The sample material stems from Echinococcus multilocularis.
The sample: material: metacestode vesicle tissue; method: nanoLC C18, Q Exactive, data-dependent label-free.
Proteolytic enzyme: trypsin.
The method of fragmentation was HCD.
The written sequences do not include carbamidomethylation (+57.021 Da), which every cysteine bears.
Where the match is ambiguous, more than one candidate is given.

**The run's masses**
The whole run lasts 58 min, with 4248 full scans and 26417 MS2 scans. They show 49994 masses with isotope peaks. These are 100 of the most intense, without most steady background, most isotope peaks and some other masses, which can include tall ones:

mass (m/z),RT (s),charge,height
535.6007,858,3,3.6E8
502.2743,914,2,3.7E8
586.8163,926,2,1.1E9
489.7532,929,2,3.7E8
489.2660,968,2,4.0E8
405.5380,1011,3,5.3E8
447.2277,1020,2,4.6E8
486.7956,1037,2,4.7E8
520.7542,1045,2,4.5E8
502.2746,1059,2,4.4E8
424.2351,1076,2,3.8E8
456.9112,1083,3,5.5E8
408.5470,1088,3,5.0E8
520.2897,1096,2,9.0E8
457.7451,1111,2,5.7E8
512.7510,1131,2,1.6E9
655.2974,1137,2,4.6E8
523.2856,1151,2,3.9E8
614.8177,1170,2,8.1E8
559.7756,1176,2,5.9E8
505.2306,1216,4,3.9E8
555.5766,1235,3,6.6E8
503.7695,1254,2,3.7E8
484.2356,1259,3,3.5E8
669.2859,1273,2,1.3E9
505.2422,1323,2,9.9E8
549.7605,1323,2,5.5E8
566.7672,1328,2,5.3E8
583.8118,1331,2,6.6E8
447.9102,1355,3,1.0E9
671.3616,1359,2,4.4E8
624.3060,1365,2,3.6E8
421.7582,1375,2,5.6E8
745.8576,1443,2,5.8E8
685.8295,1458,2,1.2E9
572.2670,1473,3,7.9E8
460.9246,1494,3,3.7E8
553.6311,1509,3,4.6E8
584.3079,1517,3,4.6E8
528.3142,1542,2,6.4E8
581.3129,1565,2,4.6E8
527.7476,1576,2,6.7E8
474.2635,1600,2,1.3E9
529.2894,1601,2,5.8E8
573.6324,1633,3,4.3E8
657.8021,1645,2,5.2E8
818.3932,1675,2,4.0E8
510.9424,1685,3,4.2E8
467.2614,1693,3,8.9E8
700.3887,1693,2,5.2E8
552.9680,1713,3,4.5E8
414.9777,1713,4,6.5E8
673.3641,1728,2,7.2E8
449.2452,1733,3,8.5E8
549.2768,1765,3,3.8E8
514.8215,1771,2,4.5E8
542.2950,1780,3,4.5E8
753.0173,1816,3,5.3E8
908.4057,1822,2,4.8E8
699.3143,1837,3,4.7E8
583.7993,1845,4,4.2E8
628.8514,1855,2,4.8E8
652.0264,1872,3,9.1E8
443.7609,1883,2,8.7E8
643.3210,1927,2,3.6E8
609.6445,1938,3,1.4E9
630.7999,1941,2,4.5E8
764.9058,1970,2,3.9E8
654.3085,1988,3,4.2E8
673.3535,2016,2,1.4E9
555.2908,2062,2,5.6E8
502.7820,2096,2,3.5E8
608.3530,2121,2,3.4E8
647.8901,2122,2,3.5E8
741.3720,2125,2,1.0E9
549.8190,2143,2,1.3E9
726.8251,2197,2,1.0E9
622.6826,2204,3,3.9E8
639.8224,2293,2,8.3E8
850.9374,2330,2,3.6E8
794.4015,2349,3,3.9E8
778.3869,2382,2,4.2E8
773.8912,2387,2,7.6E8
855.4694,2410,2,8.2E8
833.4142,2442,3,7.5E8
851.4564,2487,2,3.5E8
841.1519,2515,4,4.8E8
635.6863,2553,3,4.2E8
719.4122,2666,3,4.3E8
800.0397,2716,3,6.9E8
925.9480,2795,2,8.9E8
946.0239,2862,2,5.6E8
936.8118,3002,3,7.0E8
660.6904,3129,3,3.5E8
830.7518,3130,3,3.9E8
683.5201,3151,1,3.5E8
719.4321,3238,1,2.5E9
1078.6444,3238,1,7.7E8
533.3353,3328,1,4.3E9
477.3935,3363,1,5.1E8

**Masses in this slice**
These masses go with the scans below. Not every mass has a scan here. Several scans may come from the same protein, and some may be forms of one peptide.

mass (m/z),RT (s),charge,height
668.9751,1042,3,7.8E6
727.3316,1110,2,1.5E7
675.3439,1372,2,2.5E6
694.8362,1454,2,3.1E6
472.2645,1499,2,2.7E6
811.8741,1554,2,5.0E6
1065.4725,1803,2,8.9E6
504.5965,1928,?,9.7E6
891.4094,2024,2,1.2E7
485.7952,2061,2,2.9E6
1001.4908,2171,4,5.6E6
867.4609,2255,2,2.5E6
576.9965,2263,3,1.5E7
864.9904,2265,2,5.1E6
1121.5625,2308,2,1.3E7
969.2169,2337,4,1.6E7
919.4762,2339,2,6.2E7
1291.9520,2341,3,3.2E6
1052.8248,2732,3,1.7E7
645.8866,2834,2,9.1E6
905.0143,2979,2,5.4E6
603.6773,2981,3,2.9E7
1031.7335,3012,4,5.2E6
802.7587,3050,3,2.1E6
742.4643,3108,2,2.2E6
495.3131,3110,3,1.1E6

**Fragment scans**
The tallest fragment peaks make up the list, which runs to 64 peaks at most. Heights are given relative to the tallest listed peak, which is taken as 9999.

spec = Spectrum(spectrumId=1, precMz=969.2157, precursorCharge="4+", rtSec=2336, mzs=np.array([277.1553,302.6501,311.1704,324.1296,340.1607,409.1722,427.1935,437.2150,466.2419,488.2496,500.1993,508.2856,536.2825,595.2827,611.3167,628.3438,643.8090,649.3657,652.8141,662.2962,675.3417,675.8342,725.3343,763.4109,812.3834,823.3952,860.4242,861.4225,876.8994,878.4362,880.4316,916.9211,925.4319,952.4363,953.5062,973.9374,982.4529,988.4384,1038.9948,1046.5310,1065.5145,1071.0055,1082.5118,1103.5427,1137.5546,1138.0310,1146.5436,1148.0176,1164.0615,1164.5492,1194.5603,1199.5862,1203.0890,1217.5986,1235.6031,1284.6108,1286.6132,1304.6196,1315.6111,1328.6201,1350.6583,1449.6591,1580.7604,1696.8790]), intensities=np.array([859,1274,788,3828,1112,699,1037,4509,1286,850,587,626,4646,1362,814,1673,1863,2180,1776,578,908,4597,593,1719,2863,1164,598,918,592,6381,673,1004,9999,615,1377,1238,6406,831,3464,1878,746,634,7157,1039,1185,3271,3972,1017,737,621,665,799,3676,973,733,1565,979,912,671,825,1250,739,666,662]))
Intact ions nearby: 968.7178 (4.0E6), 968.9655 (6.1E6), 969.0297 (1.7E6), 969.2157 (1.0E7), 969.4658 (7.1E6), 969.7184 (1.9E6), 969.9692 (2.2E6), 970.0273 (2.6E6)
Peptide: DAHLVLNDPAGNSYLQSLNPEGTDERLEVEEYQR as its M+2 isotope
Confidence: 0.99
Source protein: Zinc finger protein ZPR1 (EmuJ_001174200, A0A068XU65)
Identified fragments: y3 (466.2419) | y4 (595.2827) | y6 (823.3952) | y7 (952.4363) | y8 (1065.5145) | y9++ (611.3167) | y10 (1350.6583) | y10++ (675.8342) | y13++ (812.3834) | y14++ (876.8994) | y15++ (925.4319) | y16++ (982.4529) | y17++ (1038.9948) | y18++ (1082.5118) | y19++ (1146.5436) | y20++ (1203.0890) | y21++ (1284.6108) | b3 (324.1296) | b4 (437.2150) | b5 (536.2825) | b6 (649.3657) | b7 (763.4109) | b8 (878.4362) | b9++ (488.2496) | b10 (1046.5310) | b11 (1103.5427) | b12 (1217.5986) | b13 (1304.6196) | b13++ (652.8141) | b15 (1580.7604) | y15-NH3++ (916.9211) | y16-NH3++ (973.9374) | y19-NH3++ (1138.0310) | y20-NH3++ (1194.5603) | b8-H2O (860.4242) | b12-H2O (1199.5862) | b13-H2O (1286.6132) | b13-H2O++ (643.8090) | b14-H2O (1449.6591) | b14-H2O++ (725.3343) | a5 (508.2856) | int YL (277.1553) | int PAGN (340.1607) | int PAGNS (427.1935) | int PEGTD (500.1993) | b8-H2O iso1 (861.4225)

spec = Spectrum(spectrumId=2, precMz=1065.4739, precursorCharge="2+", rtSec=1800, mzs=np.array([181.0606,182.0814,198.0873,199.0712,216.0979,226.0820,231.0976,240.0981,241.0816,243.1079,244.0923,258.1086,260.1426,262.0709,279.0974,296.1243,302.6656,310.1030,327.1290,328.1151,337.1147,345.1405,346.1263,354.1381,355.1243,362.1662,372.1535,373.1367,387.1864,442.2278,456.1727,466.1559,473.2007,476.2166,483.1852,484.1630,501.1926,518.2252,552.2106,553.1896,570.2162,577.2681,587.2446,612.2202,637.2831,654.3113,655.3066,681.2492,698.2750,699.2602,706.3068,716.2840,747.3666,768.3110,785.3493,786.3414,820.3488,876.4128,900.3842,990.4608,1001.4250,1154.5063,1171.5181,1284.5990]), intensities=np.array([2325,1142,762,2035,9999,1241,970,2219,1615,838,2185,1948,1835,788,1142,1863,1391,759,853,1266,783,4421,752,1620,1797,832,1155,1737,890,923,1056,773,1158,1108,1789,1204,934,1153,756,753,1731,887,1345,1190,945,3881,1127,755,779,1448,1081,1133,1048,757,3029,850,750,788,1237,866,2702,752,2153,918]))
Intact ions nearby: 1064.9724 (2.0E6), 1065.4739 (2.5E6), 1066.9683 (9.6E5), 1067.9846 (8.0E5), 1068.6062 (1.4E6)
Peptide: SQEQNEELGITDMKTENY as its M+1 isotope
Confidence: 0.99
Source protein: Zinc finger protein ZPR1 (EmuJ_001174200, A0A068XU65)
Identified fragments: y1 (182.0814) | y2 (296.1243) | y5 (654.3113) | y6 (785.3493) | y7 (900.3842) | y8 (1001.4250) | b2 (216.0979) | b3 (345.1405) | b4 (473.2007) | b5 (587.2446) | b6 (716.2840) | y2-NH3 (279.0974) | y5-NH3 (637.2831) | y10-NH3 (1154.5063) | y10-H2O++ (577.2681) | b2-H2O (198.0873) | b2-NH3 (199.0712) | b3-H2O (327.1290) | b3-NH3 (328.1151) | b4-NH3 (456.1727) | b5-NH3 (570.2162) | b6-H2O (698.2750) | b6-NH3 (699.2602) | int NE-H2O (226.0820) | int TE (231.0976) | int QE-H2O (240.0981) | int QN (243.1079) | int NE (244.0923) | int QE (258.1086) | int MK (260.1426) | int EQN-H2O (354.1381) | int NEE-H2O (355.1243) | int EQN (372.1535) | int NEE (373.1367) | int GITD (387.1864) | int TDMK (476.2166) | int EQNE (501.1926)

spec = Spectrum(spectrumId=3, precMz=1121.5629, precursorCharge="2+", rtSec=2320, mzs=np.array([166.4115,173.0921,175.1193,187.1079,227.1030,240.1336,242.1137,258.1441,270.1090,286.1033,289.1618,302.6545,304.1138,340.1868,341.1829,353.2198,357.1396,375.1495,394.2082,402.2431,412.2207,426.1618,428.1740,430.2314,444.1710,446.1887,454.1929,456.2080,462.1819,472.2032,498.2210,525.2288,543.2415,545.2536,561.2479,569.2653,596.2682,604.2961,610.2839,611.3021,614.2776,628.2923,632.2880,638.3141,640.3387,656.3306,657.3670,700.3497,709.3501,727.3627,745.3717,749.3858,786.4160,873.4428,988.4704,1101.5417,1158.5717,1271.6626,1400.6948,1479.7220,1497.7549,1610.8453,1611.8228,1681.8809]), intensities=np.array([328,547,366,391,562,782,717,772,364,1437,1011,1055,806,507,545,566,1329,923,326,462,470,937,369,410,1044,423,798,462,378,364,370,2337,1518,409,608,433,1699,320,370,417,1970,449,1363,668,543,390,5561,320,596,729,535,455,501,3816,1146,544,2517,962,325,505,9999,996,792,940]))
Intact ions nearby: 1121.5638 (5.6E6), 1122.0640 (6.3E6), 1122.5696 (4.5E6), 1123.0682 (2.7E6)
Peptide: SDTASVALPELGIDSEPGTLGGR
Confidence: 0.99
Source protein: Zinc finger protein ZPR1 (EmuJ_001174200, A0A068XU65)
Identified fragments: y1 (175.1193) | y3 (289.1618) | y4 (402.2431) | y7 (657.3670) | y8 (786.4160) | y9 (873.4428) | y10 (988.4704) | y11 (1101.5417) | y12 (1158.5717) | y13 (1271.6626) | y14 (1400.6948) | y15 (1497.7549) | y15++ (749.3858) | y16 (1610.8453) | y17 (1681.8809) | b3 (304.1138) | b4 (375.1495) | b5 (462.1819) | b6 (561.2479) | b7 (632.2880) | b8 (745.3717) | y7-NH3 (640.3387) | y15-H2O (1479.7220) | b3-H2O (286.1033) | b4-H2O (357.1396) | b5-H2O (444.1710) | b6-H2O (543.2415) | b7-H2O (614.2776) | b8-H2O (727.3627) | a7 (604.2961) | int TA (173.0921) | int SV (187.1079) | int PE (227.1030) | int ASV-H2O (240.1336) | int ASV (258.1441) | int LPE (340.1868)

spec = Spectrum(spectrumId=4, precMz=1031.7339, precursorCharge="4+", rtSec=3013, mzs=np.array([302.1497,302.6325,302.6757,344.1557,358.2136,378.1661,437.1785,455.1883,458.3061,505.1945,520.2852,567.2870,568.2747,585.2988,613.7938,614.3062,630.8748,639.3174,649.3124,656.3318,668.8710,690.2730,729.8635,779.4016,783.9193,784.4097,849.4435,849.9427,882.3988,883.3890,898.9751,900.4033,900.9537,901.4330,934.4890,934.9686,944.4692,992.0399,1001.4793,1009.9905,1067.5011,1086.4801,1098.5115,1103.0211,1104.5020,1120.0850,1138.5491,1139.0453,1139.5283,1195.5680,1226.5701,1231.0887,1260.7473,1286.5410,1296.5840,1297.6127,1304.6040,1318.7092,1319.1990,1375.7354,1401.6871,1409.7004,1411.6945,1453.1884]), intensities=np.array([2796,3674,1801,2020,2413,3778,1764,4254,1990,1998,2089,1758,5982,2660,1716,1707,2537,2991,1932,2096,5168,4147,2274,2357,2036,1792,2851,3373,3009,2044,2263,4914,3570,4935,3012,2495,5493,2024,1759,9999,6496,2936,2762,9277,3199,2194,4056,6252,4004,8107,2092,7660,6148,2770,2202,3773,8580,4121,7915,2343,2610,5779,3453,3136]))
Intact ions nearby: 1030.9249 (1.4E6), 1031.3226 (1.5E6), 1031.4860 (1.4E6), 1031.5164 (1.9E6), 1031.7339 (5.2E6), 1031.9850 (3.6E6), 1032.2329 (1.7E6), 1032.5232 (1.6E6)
Peptide: QQSQLAEDWMSPIFANAADMSGWVGSHMEQLRPTFR as its M+2 isotope
Confidence: 0.99
Source protein: Anoctamin (EmuJ_001030200, A0A068YGY7)
Identified fragments: y4 (520.2852) | y11 (1401.6871) | y12++ (729.8635) | y13++ (779.4016) | y15++ (900.9537) | y16++ (944.4692) | y17++ (1009.9905) | y18++ (1067.5011) | y19++ (1103.0211) | y20++ (1138.5491) | y21++ (1195.5680) | y22++ (1231.0887) | y23++ (1304.6040) | y25++ (1409.7004) | y26++ (1453.1884) | b3 (344.1557) | b5 (585.2988) | b6 (656.3318) | b8 (900.4033) | b9 (1086.4801) | y17-NH3++ (1001.4793) | b4-NH3 (455.1883) | b5-H2O (567.2870) | b5-NH3 (568.2747) | b6-NH3 (639.3174) | b8-H2O (882.3988) | b8-NH3 (883.3890) | b11-H2O (1286.5410) | int PIF (358.2136) | y20++ iso1 (1139.0453)

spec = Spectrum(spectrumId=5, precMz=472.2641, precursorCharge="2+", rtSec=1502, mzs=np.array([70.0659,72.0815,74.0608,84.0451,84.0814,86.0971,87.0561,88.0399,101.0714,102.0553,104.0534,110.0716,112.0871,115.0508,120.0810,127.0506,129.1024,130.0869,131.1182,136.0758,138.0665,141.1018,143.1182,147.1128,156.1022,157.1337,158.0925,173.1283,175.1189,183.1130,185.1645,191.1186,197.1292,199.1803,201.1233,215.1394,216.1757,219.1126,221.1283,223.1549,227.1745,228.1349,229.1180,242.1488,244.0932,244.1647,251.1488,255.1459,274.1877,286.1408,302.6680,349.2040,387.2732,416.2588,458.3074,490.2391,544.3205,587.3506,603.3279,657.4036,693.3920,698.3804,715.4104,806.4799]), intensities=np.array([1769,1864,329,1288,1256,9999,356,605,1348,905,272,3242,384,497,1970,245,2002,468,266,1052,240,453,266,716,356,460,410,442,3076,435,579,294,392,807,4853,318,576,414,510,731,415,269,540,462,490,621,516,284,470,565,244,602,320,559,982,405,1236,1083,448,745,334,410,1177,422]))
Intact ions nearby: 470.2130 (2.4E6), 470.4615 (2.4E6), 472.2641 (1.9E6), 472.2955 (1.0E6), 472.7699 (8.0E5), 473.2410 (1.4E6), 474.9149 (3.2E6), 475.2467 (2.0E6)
Peptide: DIQEALVR
Confidence: 0.99
Source protein: Ufm1 specific protease 2 (A0A068Y8E8)
Identified fragments: y1 (175.1189) | y2 (274.1877) | y3 (387.2732) | y4 (458.3074) | y5 (587.3506) | y6 (715.4104) | b2 (229.1180) | y1-NH3 (158.0925) | y6-NH3 (698.3804) | y6-H2O++ (349.2040) | a1 (88.0399) | a2 (201.1233) | int IQ (242.1488) | imm. V (72.0815) | imm. E-H2O (84.0451) | imm. L/I (86.0971) | imm. Q (101.0714) | imm. E (102.0553) | imm. R-NH3 (112.0871)

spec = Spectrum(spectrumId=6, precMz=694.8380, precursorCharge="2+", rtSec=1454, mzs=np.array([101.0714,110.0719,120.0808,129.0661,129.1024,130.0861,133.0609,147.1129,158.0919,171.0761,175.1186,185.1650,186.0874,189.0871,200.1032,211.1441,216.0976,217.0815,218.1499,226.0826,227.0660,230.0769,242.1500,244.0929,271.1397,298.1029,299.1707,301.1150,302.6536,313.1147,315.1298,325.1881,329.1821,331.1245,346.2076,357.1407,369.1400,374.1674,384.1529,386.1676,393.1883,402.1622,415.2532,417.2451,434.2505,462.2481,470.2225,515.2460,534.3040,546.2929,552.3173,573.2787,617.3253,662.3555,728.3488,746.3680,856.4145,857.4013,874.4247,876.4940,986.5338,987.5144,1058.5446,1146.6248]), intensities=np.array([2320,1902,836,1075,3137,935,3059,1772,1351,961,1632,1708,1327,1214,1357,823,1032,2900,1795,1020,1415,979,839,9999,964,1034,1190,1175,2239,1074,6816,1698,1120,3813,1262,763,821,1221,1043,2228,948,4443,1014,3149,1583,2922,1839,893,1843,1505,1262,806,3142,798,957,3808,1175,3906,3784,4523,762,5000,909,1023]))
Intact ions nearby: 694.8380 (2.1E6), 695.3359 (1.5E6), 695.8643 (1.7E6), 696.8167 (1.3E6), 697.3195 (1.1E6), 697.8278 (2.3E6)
Peptide: TDNALQEAEAQAK
Confidence: 0.99
Source protein: Anoctamin (EmuJ_001030200, A0A068YGY7)
Identified fragments: y1 (147.1129) | y2 (218.1499) | y3 (346.2076) | y4 (417.2451) | y5 (546.2929) | y6 (617.3253) | y7 (746.3680) | y8 (874.4247) | y9 (987.5144) | y10 (1058.5446) | b2 (217.0815) | b3 (331.1245) | b4 (402.1622) | b5 (515.2460) | y1-H2O (129.1024) | y1-NH3 (130.0861) | y3-NH3 (329.1821) | y8-H2O (856.4145) | y8-NH3 (857.4013) | b3-H2O (313.1147) | b4-H2O (384.1529) | a2 (189.0871) | a4 (374.1674) | int AQA (271.1397) | int NAL (299.1707) | int DNA (301.1150) | imm. Q (101.0714)
Probable second peptide in the scan: DQAAQPVQHPISV (2+, m/z 695.36): b2 (244.0929) | b3 (315.1298) | b4 (386.1676) | y4 (415.2532) | y5 (552.3173) | y8 (876.4940) | y11 (1146.6248)

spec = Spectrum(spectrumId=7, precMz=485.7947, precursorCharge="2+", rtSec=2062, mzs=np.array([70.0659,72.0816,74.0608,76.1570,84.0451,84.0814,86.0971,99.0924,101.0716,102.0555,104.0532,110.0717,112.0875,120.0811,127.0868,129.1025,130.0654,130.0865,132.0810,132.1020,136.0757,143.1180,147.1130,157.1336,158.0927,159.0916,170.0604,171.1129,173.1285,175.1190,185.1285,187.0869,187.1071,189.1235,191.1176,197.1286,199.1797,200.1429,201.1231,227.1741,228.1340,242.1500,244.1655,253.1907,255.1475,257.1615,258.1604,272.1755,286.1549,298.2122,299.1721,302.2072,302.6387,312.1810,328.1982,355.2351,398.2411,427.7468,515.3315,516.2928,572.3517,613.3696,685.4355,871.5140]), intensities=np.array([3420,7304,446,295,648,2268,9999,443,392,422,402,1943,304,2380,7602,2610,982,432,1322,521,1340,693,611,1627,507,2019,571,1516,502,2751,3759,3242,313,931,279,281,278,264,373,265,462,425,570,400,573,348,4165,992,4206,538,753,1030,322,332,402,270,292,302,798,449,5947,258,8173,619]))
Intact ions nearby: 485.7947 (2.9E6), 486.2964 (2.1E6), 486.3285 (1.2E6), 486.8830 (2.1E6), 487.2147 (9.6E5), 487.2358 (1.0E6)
Peptide: VWLGGLAVR
Confidence: 0.99
Source protein: Anoctamin (EmuJ_001030200, A0A068YGY7)
Identified fragments: y1 (175.1190) | y5 (515.3315) | y6 (572.3517) | y7 (685.4355) | y8 (871.5140) | b2 (286.1549) | y1-NH3 (158.0927) | y2-NH3 (257.1615) | y3-NH3 (328.1982) | y8-NH3++ (427.7468) | a2 (258.1604) | int LG-CO (143.1180) | int LA-CO (157.1336) | int LG (171.1129) | int LA (185.1285) | int LGG (228.1340) | int GLA (242.1500) | int GGLA (299.1721) | imm. V (72.0816) | imm. L/I (86.0971) | imm. R-NH3 (112.0875) | imm. W (159.0916)

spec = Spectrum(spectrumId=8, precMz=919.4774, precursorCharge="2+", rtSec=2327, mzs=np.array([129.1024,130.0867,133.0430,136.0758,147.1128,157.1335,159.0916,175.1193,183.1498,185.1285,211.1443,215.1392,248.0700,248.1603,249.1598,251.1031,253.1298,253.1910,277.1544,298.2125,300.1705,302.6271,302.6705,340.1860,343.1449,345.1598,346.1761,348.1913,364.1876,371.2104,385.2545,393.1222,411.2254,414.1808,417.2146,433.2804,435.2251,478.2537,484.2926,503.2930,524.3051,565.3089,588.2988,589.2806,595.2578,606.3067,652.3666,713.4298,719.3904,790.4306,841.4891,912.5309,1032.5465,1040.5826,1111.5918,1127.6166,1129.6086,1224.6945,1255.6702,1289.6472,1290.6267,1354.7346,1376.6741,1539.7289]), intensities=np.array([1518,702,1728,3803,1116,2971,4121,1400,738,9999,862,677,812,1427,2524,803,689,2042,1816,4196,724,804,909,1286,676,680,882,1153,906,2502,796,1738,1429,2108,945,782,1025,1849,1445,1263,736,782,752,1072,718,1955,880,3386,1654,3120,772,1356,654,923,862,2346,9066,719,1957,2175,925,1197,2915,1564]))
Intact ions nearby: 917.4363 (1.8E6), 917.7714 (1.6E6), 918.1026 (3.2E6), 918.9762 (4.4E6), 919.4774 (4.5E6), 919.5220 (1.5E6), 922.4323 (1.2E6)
Peptide: unknown

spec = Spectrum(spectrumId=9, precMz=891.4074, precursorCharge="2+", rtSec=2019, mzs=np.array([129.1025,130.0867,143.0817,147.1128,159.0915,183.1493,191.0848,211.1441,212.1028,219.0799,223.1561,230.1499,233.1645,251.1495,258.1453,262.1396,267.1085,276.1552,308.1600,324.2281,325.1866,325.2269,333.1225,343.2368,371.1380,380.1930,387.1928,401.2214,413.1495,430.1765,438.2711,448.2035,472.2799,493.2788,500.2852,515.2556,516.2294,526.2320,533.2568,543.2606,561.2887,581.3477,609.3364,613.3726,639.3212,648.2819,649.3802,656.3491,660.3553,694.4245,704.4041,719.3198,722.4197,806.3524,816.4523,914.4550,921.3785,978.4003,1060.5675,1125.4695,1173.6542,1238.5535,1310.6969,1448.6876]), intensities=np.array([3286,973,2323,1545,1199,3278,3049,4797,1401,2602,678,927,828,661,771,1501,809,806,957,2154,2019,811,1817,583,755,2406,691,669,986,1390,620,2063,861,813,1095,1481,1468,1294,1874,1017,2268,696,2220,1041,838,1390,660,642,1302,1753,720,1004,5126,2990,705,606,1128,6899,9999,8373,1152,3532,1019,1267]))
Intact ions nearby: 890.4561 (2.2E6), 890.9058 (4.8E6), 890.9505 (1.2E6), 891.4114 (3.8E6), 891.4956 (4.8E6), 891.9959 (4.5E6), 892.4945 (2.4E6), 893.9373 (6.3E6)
Peptide: SMNPLLFGDSADQEEK as its M+1 isotope
Confidence: 0.99
Source protein: Zinc finger protein ZPR1 (EmuJ_001174200, A0A068XU65)
Identified fragments: y1 (147.1128) | y2 (276.1552) | y4 (533.2568) | y5 (648.2819) | y6 (719.3198) | y7 (806.3524) | y8 (921.3785) | y9 (978.4003) | y10 (1125.4695) | y11 (1238.5535) | y13 (1448.6876) | b2 (219.0799) | b3 (333.1225) | b4 (430.1765) | b5 (543.2606) | b6 (656.3491) | y1-H2O (129.1025) | y1-NH3 (130.0867) | y2-H2O (258.1453) | y4-NH3 (516.2294) | b4-NH3 (413.1495) | b5-NH3 (526.2320) | b6-NH3 (639.3212) | a2 (191.0848) | int PL-CO (183.1493) | int PL (211.1441) | int NP (212.1028) | int PLL (324.2281) | int NPL (325.1866) | int NPLL (438.2711)

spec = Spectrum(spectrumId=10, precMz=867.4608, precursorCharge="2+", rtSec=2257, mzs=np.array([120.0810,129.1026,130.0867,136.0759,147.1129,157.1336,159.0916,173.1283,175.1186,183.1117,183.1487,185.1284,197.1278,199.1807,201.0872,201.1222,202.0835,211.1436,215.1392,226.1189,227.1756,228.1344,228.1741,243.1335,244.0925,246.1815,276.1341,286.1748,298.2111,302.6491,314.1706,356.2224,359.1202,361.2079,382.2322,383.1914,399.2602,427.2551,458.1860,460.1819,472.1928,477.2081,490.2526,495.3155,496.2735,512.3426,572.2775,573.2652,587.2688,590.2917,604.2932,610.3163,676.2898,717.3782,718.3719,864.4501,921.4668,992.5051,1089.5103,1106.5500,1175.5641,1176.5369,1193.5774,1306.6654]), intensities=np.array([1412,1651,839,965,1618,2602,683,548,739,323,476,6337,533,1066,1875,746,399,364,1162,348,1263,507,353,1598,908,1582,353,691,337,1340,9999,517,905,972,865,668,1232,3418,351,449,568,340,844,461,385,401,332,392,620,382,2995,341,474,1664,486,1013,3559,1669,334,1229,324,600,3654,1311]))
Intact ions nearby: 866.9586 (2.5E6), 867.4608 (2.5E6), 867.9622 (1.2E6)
Peptide: IAELLSNAGFINEDVK as its M+1 isotope
Confidence: 0.99
Source protein: Anoctamin (EmuJ_001030200, A0A068YGY7)
Identified fragments: y1 (147.1129) | y2 (246.1815) | y3 (361.2079) | y4 (490.2526) | y5 (604.2932) | y6 (717.3782) | y7 (864.4501) | y8 (921.4668) | y9 (992.5051) | y10 (1106.5500) | y11 (1193.5774) | y12 (1306.6654) | b2 (185.1284) | b3 (314.1706) | b4 (427.2551) | y1-H2O (129.1026) | y1-NH3 (130.0867) | y5-NH3 (587.2688) | y11-H2O (1175.5641) | a2 (157.1336) | a3 (286.1748) | a4 (399.2602) | int LS-CO (173.1283) | int LS-H2O (183.1117) | int LL-CO (199.1807) | int AE (201.0872) | int LS (201.1222) | int SN (202.0835) | int EL-CO (215.1392) | int LL (227.1756) | int IN (228.1344) | int EL (243.1335) | int NE (244.0925) | int AGF (276.1341) | int NED (359.1202) | int NEDV (458.1860) | imm. F (120.0810)

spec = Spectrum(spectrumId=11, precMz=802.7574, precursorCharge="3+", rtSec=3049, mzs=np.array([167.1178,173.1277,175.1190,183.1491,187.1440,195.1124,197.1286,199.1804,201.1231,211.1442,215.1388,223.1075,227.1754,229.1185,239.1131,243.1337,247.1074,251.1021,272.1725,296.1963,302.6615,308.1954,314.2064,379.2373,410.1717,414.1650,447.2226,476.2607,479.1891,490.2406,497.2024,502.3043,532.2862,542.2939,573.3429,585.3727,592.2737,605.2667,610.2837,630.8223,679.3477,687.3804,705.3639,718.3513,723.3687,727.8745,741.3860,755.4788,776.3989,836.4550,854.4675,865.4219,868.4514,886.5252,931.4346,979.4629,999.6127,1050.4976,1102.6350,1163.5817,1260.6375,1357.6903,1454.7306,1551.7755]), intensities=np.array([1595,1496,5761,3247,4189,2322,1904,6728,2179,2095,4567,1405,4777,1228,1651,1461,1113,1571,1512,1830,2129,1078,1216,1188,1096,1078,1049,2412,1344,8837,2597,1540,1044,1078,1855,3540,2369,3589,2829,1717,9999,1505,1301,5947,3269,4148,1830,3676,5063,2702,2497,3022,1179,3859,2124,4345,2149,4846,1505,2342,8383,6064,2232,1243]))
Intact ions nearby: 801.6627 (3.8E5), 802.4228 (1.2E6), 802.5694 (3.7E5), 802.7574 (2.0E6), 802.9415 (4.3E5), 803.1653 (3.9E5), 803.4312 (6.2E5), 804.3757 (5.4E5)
Peptide: no reliable match

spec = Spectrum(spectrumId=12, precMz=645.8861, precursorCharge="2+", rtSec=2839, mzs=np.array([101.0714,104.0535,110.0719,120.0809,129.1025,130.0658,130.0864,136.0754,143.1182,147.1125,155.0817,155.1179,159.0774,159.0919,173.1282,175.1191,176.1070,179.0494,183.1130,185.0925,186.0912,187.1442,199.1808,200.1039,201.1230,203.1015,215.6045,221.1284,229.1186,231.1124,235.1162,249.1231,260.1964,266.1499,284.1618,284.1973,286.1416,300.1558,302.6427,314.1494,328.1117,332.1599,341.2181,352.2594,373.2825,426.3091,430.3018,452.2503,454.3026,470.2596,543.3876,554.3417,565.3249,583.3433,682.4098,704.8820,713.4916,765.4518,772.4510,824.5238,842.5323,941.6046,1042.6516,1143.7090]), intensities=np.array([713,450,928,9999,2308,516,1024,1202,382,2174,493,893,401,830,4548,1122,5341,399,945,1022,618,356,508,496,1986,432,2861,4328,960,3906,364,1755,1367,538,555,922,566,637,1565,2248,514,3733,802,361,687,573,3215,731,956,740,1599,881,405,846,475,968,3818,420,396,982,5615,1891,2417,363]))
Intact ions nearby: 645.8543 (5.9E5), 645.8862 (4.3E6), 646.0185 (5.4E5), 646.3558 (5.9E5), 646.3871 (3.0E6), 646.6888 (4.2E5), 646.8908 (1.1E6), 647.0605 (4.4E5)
Peptide: FTTVEGLLGLIK
Confidence: 0.99
Source protein: Zinc finger protein ZPR1 (EmuJ_001174200, A0A068XU65)
Identified fragments: y1 (147.1125) | y2 (260.1964) | y3 (373.2825) | y4 (430.3018) | y5 (543.3876) | y7 (713.4916) | y8 (842.5323) | y9 (941.6046) | y10 (1042.6516) | y11 (1143.7090) | b2 (249.1231) | y1-H2O (129.1025) | y1-NH3 (130.0864) | y8-H2O (824.5238) | b2-H2O (231.1124) | b3-H2O (332.1599) | a2 (221.1284) | int TV-CO (173.1282) | int TV-H2O (183.1130) | int TT-H2O (185.0925) | int TV (201.1230) | int TT (203.1015) | int VE (229.1186) | int GLL (284.1973) | int VEG (286.1416) | int EGL (300.1558) | int GLLG (341.2181) | imm. F (120.0809)

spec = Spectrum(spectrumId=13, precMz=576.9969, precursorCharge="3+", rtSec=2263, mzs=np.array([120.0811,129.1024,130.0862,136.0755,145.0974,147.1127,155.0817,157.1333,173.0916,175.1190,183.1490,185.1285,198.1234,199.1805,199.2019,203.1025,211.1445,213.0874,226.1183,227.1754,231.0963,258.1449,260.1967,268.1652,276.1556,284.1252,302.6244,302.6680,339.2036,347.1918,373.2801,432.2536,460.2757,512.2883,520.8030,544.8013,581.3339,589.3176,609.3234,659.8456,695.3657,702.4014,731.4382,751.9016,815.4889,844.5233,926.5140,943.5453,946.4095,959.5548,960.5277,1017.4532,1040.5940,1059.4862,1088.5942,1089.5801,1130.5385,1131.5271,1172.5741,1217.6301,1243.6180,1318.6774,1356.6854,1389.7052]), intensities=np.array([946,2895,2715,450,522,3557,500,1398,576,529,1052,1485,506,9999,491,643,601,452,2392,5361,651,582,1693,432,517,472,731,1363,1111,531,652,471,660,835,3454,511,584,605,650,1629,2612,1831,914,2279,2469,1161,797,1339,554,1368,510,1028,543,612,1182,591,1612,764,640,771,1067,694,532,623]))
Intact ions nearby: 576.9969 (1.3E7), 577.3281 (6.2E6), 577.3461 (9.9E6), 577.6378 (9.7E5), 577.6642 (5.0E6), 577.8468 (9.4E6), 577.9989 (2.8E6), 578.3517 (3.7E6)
Peptide: LLIATEEDLSRDILK
Confidence: 0.99
Source protein: Zinc finger protein ZPR1 (EmuJ_001174200, A0A068XU65)
Identified fragments: y1 (147.1127) | y2 (260.1967) | y3 (373.2801) | y6 (731.4382) | y7 (844.5233) | y8 (959.5548) | y9 (1088.5942) | y9++ (544.8013) | y10 (1217.6301) | y10++ (609.3234) | y11 (1318.6774) | y11++ (659.8456) | y12 (1389.7052) | y12++ (695.3657) | y13++ (751.9016) | b2 (227.1754) | b12 (1356.6854) | y1-H2O (129.1024) | y1-NH3 (130.0862) | a2 (199.1805) | int AT-CO (145.0974) | int AT-H2O (155.0817) | int IA-CO (157.1333) | int AT (173.0916) | int IA (185.1285) | int TE-CO (203.1025) | int TE-H2O (213.0874) | int TE (231.0963)
Probable second peptide in the scan: LPQILELAEK (2+, m/z 577.35): b2 (211.1445) | y2 (276.1556) | b3 (339.2036) | y3 (347.1918) | y4 (460.2757) | y5 (589.3176) | y6 (702.4014) | y7 (815.4889) | y8 (943.5453) | y9 (1040.5940)

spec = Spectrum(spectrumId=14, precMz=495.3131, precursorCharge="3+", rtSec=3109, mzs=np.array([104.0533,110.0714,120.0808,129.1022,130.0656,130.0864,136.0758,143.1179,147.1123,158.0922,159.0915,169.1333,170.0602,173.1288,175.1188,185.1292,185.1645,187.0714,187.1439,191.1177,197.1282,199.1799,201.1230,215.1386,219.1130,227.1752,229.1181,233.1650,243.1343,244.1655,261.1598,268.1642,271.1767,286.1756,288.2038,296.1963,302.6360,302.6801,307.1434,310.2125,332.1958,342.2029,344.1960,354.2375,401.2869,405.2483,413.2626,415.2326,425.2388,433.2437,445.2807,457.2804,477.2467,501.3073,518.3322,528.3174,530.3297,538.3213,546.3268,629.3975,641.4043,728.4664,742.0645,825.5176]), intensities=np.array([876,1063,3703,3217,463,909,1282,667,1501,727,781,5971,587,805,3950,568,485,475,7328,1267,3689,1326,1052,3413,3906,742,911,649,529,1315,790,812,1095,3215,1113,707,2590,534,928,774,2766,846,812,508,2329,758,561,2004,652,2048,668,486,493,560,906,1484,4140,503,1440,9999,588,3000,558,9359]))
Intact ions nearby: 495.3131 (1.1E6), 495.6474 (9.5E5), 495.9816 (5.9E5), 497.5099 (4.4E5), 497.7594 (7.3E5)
Peptide: TLAFLIPVVELIR
Confidence: 0.99
Source protein: ATP-dependent RNA helicase (EmuJ_000127400, A0A087VZA7)
Identified fragments: y1 (175.1188) | y2 (288.2038) | y3 (401.2869) | y4 (530.3297) | y5 (629.3975) | y6 (728.4664) | y7 (825.5176) | y7++ (413.2626) | b2 (215.1386) | b3 (286.1756) | b4 (433.2437) | b5 (546.3268) | y1-NH3 (158.0922) | y2-NH3 (271.1767) | b2-H2O (197.1282) | b3-H2O (268.1642) | b4-H2O (415.2326) | b5-H2O (528.3174) | b6-H2O (641.4043) | a2 (187.1439) | a4 (405.2483) | a5 (518.3322) | int LA (185.1292) | int AF-CO (191.1177) | int LI-CO (199.1799) | int VE-CO (201.1230) | int AF (219.1130) | int LI (227.1752) | int VE (229.1181) | int FL-CO (233.1650) | int EL (243.1343) | int FL (261.1598) | int PVV (296.1963) | int IPV (310.2125) | int LAF (332.1958) | int VEL (342.2029) | int PVVE (425.2388) | int LAFL (445.2807) | int PVVEL (538.3213) | imm. F (120.0808)

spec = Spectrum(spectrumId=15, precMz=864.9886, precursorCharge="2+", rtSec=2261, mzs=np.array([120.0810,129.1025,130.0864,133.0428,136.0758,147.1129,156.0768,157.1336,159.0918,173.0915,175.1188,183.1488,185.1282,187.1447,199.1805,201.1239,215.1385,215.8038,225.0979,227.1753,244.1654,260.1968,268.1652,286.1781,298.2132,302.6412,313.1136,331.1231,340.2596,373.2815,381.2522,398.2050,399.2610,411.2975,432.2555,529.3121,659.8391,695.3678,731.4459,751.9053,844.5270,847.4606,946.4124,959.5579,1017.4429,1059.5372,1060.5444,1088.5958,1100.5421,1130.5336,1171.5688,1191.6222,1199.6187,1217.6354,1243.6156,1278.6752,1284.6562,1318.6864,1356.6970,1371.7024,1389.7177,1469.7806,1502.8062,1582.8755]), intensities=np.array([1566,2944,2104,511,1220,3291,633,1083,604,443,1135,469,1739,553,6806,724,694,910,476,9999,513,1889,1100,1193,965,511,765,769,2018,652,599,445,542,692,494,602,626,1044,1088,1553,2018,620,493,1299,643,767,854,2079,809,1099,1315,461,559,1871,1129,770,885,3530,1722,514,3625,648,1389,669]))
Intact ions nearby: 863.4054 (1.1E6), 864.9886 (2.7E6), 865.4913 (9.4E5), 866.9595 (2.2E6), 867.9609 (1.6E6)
The same neutral mass as scan 13, at another charge and at about the same time. Shared peaks include that scan's y8, y9, y10, y11, y11++, y12, y12++ and y13++.
Peptide: LLIATEEDLSRDILK
Confidence: 0.99
Source protein: Zinc finger protein ZPR1 (EmuJ_001174200, A0A068XU65)
Identified fragments: y1 (147.1129) | y2 (260.1968) | y3 (373.2815) | y6 (731.4459) | y7 (844.5270) | y8 (959.5579) | y9 (1088.5958) | y10 (1217.6354) | y11 (1318.6864) | y11++ (659.8391) | y12 (1389.7177) | y12++ (695.3678) | y13 (1502.8062) | y13++ (751.9053) | b2 (227.1753) | b3 (340.2596) | b4 (411.2975) | b12 (1356.6970) | b13 (1469.7806) | b14 (1582.8755) | y1-H2O (129.1025) | y1-NH3 (130.0864) | y10-H2O (1199.6187) | y12-H2O (1371.7024) | a2 (199.1805) | int IA-CO (157.1336) | int AT (173.0915) | int IA (185.1282) | int LS (201.1239) | int IAT-H2O (268.1652) | int IAT (286.1781) | int LIA (298.2132) | int LIAT (399.2610)

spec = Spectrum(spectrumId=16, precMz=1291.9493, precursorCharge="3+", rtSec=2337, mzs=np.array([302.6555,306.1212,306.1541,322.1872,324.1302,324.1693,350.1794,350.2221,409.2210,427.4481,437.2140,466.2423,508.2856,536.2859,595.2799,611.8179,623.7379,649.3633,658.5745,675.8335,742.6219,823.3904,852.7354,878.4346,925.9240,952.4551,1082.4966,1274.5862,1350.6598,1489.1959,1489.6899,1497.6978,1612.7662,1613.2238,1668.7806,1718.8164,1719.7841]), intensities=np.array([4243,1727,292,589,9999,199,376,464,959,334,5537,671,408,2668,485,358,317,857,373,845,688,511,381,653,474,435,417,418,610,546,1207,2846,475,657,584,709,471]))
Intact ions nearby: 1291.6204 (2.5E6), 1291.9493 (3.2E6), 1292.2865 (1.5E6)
Peptide: DAHLVLNDPAGNSYLQSLNPEGTDERLEVEEYQR as its M+2 isotope
Confidence: 0.90
Source protein: Zinc finger protein ZPR1 (EmuJ_001174200, A0A068XU65)
Identified fragments: y3 (466.2423) | y4 (595.2799) | y6 (823.3904) | y10 (1350.6598) | y10++ (675.8335) | y18++ (1082.4966) | y26++ (1497.6978) | y29++ (1668.7806) | b3 (324.1302) | b4 (437.2140) | b5 (536.2859) | b6 (649.3633) | b8 (878.4346) | y26-NH3++ (1489.1959) | b3-H2O (306.1212) | a4 (409.2210) | a5 (508.2856) | int AHL (322.1872) | y26-NH3++ iso1 (1489.6899)

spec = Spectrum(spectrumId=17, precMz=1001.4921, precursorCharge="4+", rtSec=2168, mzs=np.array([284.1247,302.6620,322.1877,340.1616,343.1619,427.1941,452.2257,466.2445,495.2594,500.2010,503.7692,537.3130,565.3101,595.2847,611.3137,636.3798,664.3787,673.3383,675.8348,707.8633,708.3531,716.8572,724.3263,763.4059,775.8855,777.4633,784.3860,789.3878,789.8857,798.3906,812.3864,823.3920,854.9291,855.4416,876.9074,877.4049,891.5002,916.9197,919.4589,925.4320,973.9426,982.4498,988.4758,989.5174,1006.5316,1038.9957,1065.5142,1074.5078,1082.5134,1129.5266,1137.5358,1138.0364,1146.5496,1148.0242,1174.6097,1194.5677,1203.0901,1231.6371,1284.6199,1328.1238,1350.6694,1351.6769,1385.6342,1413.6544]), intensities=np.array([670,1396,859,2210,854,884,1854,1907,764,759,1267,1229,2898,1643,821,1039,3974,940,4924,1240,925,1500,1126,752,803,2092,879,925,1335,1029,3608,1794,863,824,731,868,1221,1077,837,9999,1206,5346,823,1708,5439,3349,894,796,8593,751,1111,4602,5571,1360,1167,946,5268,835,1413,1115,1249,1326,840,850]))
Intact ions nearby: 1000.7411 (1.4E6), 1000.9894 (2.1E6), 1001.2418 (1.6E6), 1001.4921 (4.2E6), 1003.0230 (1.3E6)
Peptide: KDAHLVLNDPAGNSYLQSLNPEGTDERLEVEEYQR as its M+3 isotope
Confidence: 0.99
Source protein: Zinc finger protein ZPR1 (EmuJ_001174200, A0A068XU65)
Identified fragments: y3 (466.2445) | y4 (595.2847) | y5 (724.3263) | y6 (823.3920) | y8 (1065.5142) | y9++ (611.3137) | y10 (1350.6694) | y10++ (675.8348) | y13++ (812.3864) | y14++ (876.9074) | y15++ (925.4320) | y16++ (982.4498) | y17++ (1038.9957) | y18++ (1082.5134) | y19++ (1146.5496) | y20++ (1203.0901) | y21++ (1284.6199) | y22++ (1328.1238) | y24++ (1413.6544) | b4 (452.2257) | b5 (565.3101) | b6 (664.3787) | b7 (777.4633) | b8 (891.5002) | b9 (1006.5316) | b9++ (503.7692) | b11 (1174.6097) | b12 (1231.6371) | b13++ (673.3383) | b14++ (716.8572) | b15++ (798.3906) | b16++ (854.9291) | y15-NH3++ (916.9197) | y16-NH3++ (973.9426) | y19-H2O++ (1137.5358) | y19-NH3++ (1138.0364) | y20-NH3++ (1194.5677) | b9-NH3 (989.5174) | b9-NH3++ (495.2594) | b14-H2O++ (707.8633) | b14-NH3++ (708.3531) | b15-H2O++ (789.3878) | b15-NH3++ (789.8857) | a5 (537.3130) | a6 (636.3798) | int DPA (284.1247) | int AHL (322.1877) | int PAGN (340.1616) | int LND (343.1619) | int PAGNS (427.1941) | int PEGTD (500.2010) | y14++ iso1 (877.4049) | y10 iso1 (1351.6769)

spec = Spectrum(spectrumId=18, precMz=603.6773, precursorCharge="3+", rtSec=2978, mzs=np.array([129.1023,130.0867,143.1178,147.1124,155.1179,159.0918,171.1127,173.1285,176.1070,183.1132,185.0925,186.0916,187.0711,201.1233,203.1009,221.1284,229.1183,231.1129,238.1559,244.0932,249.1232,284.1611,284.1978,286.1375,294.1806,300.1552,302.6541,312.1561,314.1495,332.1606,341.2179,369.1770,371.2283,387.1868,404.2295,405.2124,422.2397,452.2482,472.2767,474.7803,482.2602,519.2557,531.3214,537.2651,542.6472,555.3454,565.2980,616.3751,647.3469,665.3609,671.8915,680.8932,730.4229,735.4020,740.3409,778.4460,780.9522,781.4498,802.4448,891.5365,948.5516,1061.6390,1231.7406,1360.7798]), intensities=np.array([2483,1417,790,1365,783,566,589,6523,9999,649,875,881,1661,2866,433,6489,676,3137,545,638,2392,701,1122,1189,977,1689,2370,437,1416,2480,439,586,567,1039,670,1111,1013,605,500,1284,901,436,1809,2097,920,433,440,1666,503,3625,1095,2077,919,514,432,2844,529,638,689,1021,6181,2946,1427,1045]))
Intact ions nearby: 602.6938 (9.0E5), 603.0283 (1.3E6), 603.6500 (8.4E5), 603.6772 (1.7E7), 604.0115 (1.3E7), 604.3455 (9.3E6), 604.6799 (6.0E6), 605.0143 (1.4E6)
Compared with scan 12, the neutral mass is about 518.25 Da heavier. Recurring here: that scan's b2 and y1. Moved by the same mass: that scan's y2 to 778.4460 (y6 here), y3 to 891.5365 (y7 here), y4 to 948.5516 (y8 here), y5 to 1061.6390 (y9 here), y7 to 1231.7406 (y11 here).
Peptide: FTTVEGLLGLIKDQFK
Confidence: 0.99
Source protein: Zinc finger protein ZPR1 (EmuJ_001174200, A0A068XU65)
Identified fragments: y1 (147.1124) | y2 (294.1806) | y3 (422.2397) | y4 (537.2651) | y5 (665.3609) | y6 (778.4460) | y7 (891.5365) | y8 (948.5516) | y8++ (474.7803) | y9 (1061.6390) | y9++ (531.3214) | y11 (1231.7406) | y11++ (616.3751) | y12 (1360.7798) | y12++ (680.8932) | y13++ (730.4229) | y14++ (780.9522) | b2 (249.1232) | y1-H2O (129.1023) | y1-NH3 (130.0867) | y3-H2O (404.2295) | y3-NH3 (405.2124) | y4-H2O (519.2557) | y5-H2O (647.3469) | y12-H2O++ (671.8915) | b2-H2O (231.1129) | b3-H2O (332.1606) | a2 (221.1284) | int GL-CO (143.1178) | int GL (171.1127) | int TV-CO (173.1285) | int TV-H2O (183.1132) | int TT-H2O (185.0925) | int EG (187.0711) | int TV (201.1233) | int TT (203.1009) | int VE (229.1183) | int DQ (244.0932) | int GLL (284.1978) | int VEG (286.1375) | int EGL (300.1552) | int GLLG (341.2179) | int TVEG (387.1868) | y14++ iso1 (781.4498)

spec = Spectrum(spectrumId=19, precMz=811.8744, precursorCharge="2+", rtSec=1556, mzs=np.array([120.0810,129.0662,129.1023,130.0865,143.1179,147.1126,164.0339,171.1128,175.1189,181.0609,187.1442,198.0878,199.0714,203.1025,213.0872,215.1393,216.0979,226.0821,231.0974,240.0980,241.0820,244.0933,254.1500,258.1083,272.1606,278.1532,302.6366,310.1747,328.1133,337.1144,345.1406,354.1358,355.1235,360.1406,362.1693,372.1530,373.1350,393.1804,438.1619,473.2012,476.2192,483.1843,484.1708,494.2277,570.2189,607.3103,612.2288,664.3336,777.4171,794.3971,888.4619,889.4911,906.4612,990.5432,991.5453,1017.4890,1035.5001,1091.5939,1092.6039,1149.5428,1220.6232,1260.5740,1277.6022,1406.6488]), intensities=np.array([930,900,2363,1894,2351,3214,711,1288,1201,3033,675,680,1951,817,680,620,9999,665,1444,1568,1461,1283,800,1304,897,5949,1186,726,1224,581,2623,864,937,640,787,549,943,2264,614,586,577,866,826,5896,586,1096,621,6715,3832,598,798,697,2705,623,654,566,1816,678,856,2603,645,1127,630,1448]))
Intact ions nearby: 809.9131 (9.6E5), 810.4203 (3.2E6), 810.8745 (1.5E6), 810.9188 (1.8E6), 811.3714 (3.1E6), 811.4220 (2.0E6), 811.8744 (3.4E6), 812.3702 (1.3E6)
Peptide: SQEQNEELGITDMK as its M+1 isotope
Confidence: 0.99
Source protein: Zinc finger protein ZPR1 (EmuJ_001174200, A0A068XU65)
Identified fragments: y1 (147.1126) | y2 (278.1532) | y3 (393.1804) | y4 (494.2277) | y5 (607.3103) | y6 (664.3336) | y7 (777.4171) | y8 (906.4612) | y9 (1035.5001) | y10 (1149.5428) | y11 (1277.6022) | y12 (1406.6488) | b2 (216.0979) | b3 (345.1406) | b4 (473.2012) | y1-H2O (129.1023) | y1-NH3 (130.0865) | y4-H2O (476.2192) | y9-H2O (1017.4890) | y11-NH3 (1260.5740) | b2-H2O (198.0878) | b2-NH3 (199.0714) | b3-NH3 (328.1133) | b5-NH3 (570.2189) | int LG-CO (143.1179) | int LG (171.1128) | int IT-CO (187.1442) | int IT (215.1393) | int NE-H2O (226.0821) | int QE-H2O (240.0980) | int NE (244.0933) | int GIT-H2O (254.1500) | int QE (258.1083) | int GIT (272.1606) | int NEE-H2O (355.1235) | int EQN (372.1530) | int NEE (373.1350)

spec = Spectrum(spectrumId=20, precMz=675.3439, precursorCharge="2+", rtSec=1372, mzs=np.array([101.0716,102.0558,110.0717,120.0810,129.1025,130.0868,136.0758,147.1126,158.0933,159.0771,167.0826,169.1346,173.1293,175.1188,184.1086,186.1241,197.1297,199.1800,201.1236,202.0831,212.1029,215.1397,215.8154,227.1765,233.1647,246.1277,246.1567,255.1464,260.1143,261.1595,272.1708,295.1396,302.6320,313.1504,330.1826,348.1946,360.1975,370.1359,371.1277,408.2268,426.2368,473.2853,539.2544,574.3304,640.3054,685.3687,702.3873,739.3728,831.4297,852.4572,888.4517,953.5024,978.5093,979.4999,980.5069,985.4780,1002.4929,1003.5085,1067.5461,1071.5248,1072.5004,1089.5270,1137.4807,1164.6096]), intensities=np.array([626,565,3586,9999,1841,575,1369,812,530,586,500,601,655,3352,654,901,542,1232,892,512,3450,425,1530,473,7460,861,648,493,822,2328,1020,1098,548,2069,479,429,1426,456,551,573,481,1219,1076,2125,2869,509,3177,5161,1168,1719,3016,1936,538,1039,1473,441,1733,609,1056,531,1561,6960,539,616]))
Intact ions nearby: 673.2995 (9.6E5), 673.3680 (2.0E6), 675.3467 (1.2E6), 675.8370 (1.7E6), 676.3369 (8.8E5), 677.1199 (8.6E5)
Peptide: FLSNGEQTLNAR
Confidence: 0.99
Source protein: leucine--tRNA ligase (EmuJ_000104900, A0A087VYS4)
Identified fragments: y1 (175.1188) | y2 (246.1567) | y3 (360.1975) | y4 (473.2853) | y5 (574.3304) | y6 (702.3873) | y7 (831.4297) | y8 (888.4517) | y9 (1002.4929) | y10 (1089.5270) | b2 (261.1595) | b3 (348.1946) | y1-NH3 (158.0933) | y6-NH3 (685.3687) | y9-NH3 (985.4780) | y10-H2O (1071.5248) | y10-NH3 (1072.5004) | b3-H2O (330.1826) | a2 (233.1647) | int LS-CO (173.1293) | int TL-H2O (197.1297) | int LS (201.1236) | int SN (202.0831) | int TL (215.1397) | imm. Q (101.0716) | imm. E (102.0558) | imm. F (120.0810)
Probable second peptide in the scan: GEPNTIVTSYNR (2+, m/z 675.84): y4 (539.2544) | y5 (640.3054) | y6 (739.3728) | y7 (852.4572) | y8 (953.5024) | y9 (1067.5461)

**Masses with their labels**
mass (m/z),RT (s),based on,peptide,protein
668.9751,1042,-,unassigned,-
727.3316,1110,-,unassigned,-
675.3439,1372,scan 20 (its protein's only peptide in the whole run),FLSNGEQTLNAR,leucine--tRNA ligase (A0A087VYS4) (rests on one peptide)
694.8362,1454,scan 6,TDNALQEAEAQAK,Anoctamin (A0A068YGY7)
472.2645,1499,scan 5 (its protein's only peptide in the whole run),DIQEALVR,Ufm1 specific protease 2 (A0A068Y8E8) (rests on one peptide)
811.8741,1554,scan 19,SQEQNEELGITDMK as its M+1 isotope,Zinc finger protein ZPR1 (A0A068XU65)
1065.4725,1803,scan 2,SQEQNEELGITDMKTENY as its M+1 isotope,Zinc finger protein ZPR1 (A0A068XU65)
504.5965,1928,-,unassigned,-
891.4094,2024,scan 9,SMNPLLFGDSADQEEK as its M+1 isotope,Zinc finger protein ZPR1 (A0A068XU65)
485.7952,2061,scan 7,VWLGGLAVR,Anoctamin (A0A068YGY7)
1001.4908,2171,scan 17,KDAHLVLNDPAGNSYLQSLNPEGTDERLEVEEYQR as its M+3 isotope,Zinc finger protein ZPR1 (A0A068XU65)
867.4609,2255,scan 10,IAELLSNAGFINEDVK as its M+1 isotope,Anoctamin (A0A068YGY7)
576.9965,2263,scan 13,LLIATEEDLSRDILK,Zinc finger protein ZPR1 (A0A068XU65)
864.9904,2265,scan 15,LLIATEEDLSRDILK,Zinc finger protein ZPR1 (A0A068XU65)
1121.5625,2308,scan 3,SDTASVALPELGIDSEPGTLGGR,Zinc finger protein ZPR1 (A0A068XU65)
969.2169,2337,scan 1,DAHLVLNDPAGNSYLQSLNPEGTDERLEVEEYQR as its M+2 isotope,Zinc finger protein ZPR1 (A0A068XU65)
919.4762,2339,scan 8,unassigned,-
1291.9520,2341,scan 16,DAHLVLNDPAGNSYLQSLNPEGTDERLEVEEYQR as its M+2 isotope,Zinc finger protein ZPR1 (A0A068XU65)
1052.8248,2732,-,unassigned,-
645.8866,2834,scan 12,FTTVEGLLGLIK,Zinc finger protein ZPR1 (A0A068XU65)
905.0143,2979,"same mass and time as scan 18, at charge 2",FTTVEGLLGLIKDQFK,Zinc finger protein ZPR1 (A0A068XU65)
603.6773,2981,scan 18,FTTVEGLLGLIKDQFK,Zinc finger protein ZPR1 (A0A068XU65)
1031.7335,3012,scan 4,QQSQLAEDWMSPIFANAADMSGWVGSHMEQLRPTFR as its M+2 isotope,Anoctamin (A0A068YGY7)
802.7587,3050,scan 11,unassigned,-
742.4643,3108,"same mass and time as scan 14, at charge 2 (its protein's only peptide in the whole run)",TLAFLIPVVELIR,ATP-dependent RNA helicase (A0A087VZA7) (rests on one peptide)
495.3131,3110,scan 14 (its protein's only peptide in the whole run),TLAFLIPVVELIR,ATP-dependent RNA helicase (A0A087VZA7) (rests on one peptide)

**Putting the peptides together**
- Scans 1, 2, 3, 9, 12, 13, 15, 16, 17, 18 and 19: 9 peptides of Zinc finger protein ZPR1 (EmuJ_001174200, A0A068XU65). These scans cover residues 293-362 and 382-434 of its 434 residues.
- Scans 4, 6, 7 and 10: 4 peptides of Anoctamin (EmuJ_001030200, A0A068YGY7). These scans cover residues 55-70, 139-147, 316-351 and 550-562 of its 713 residues.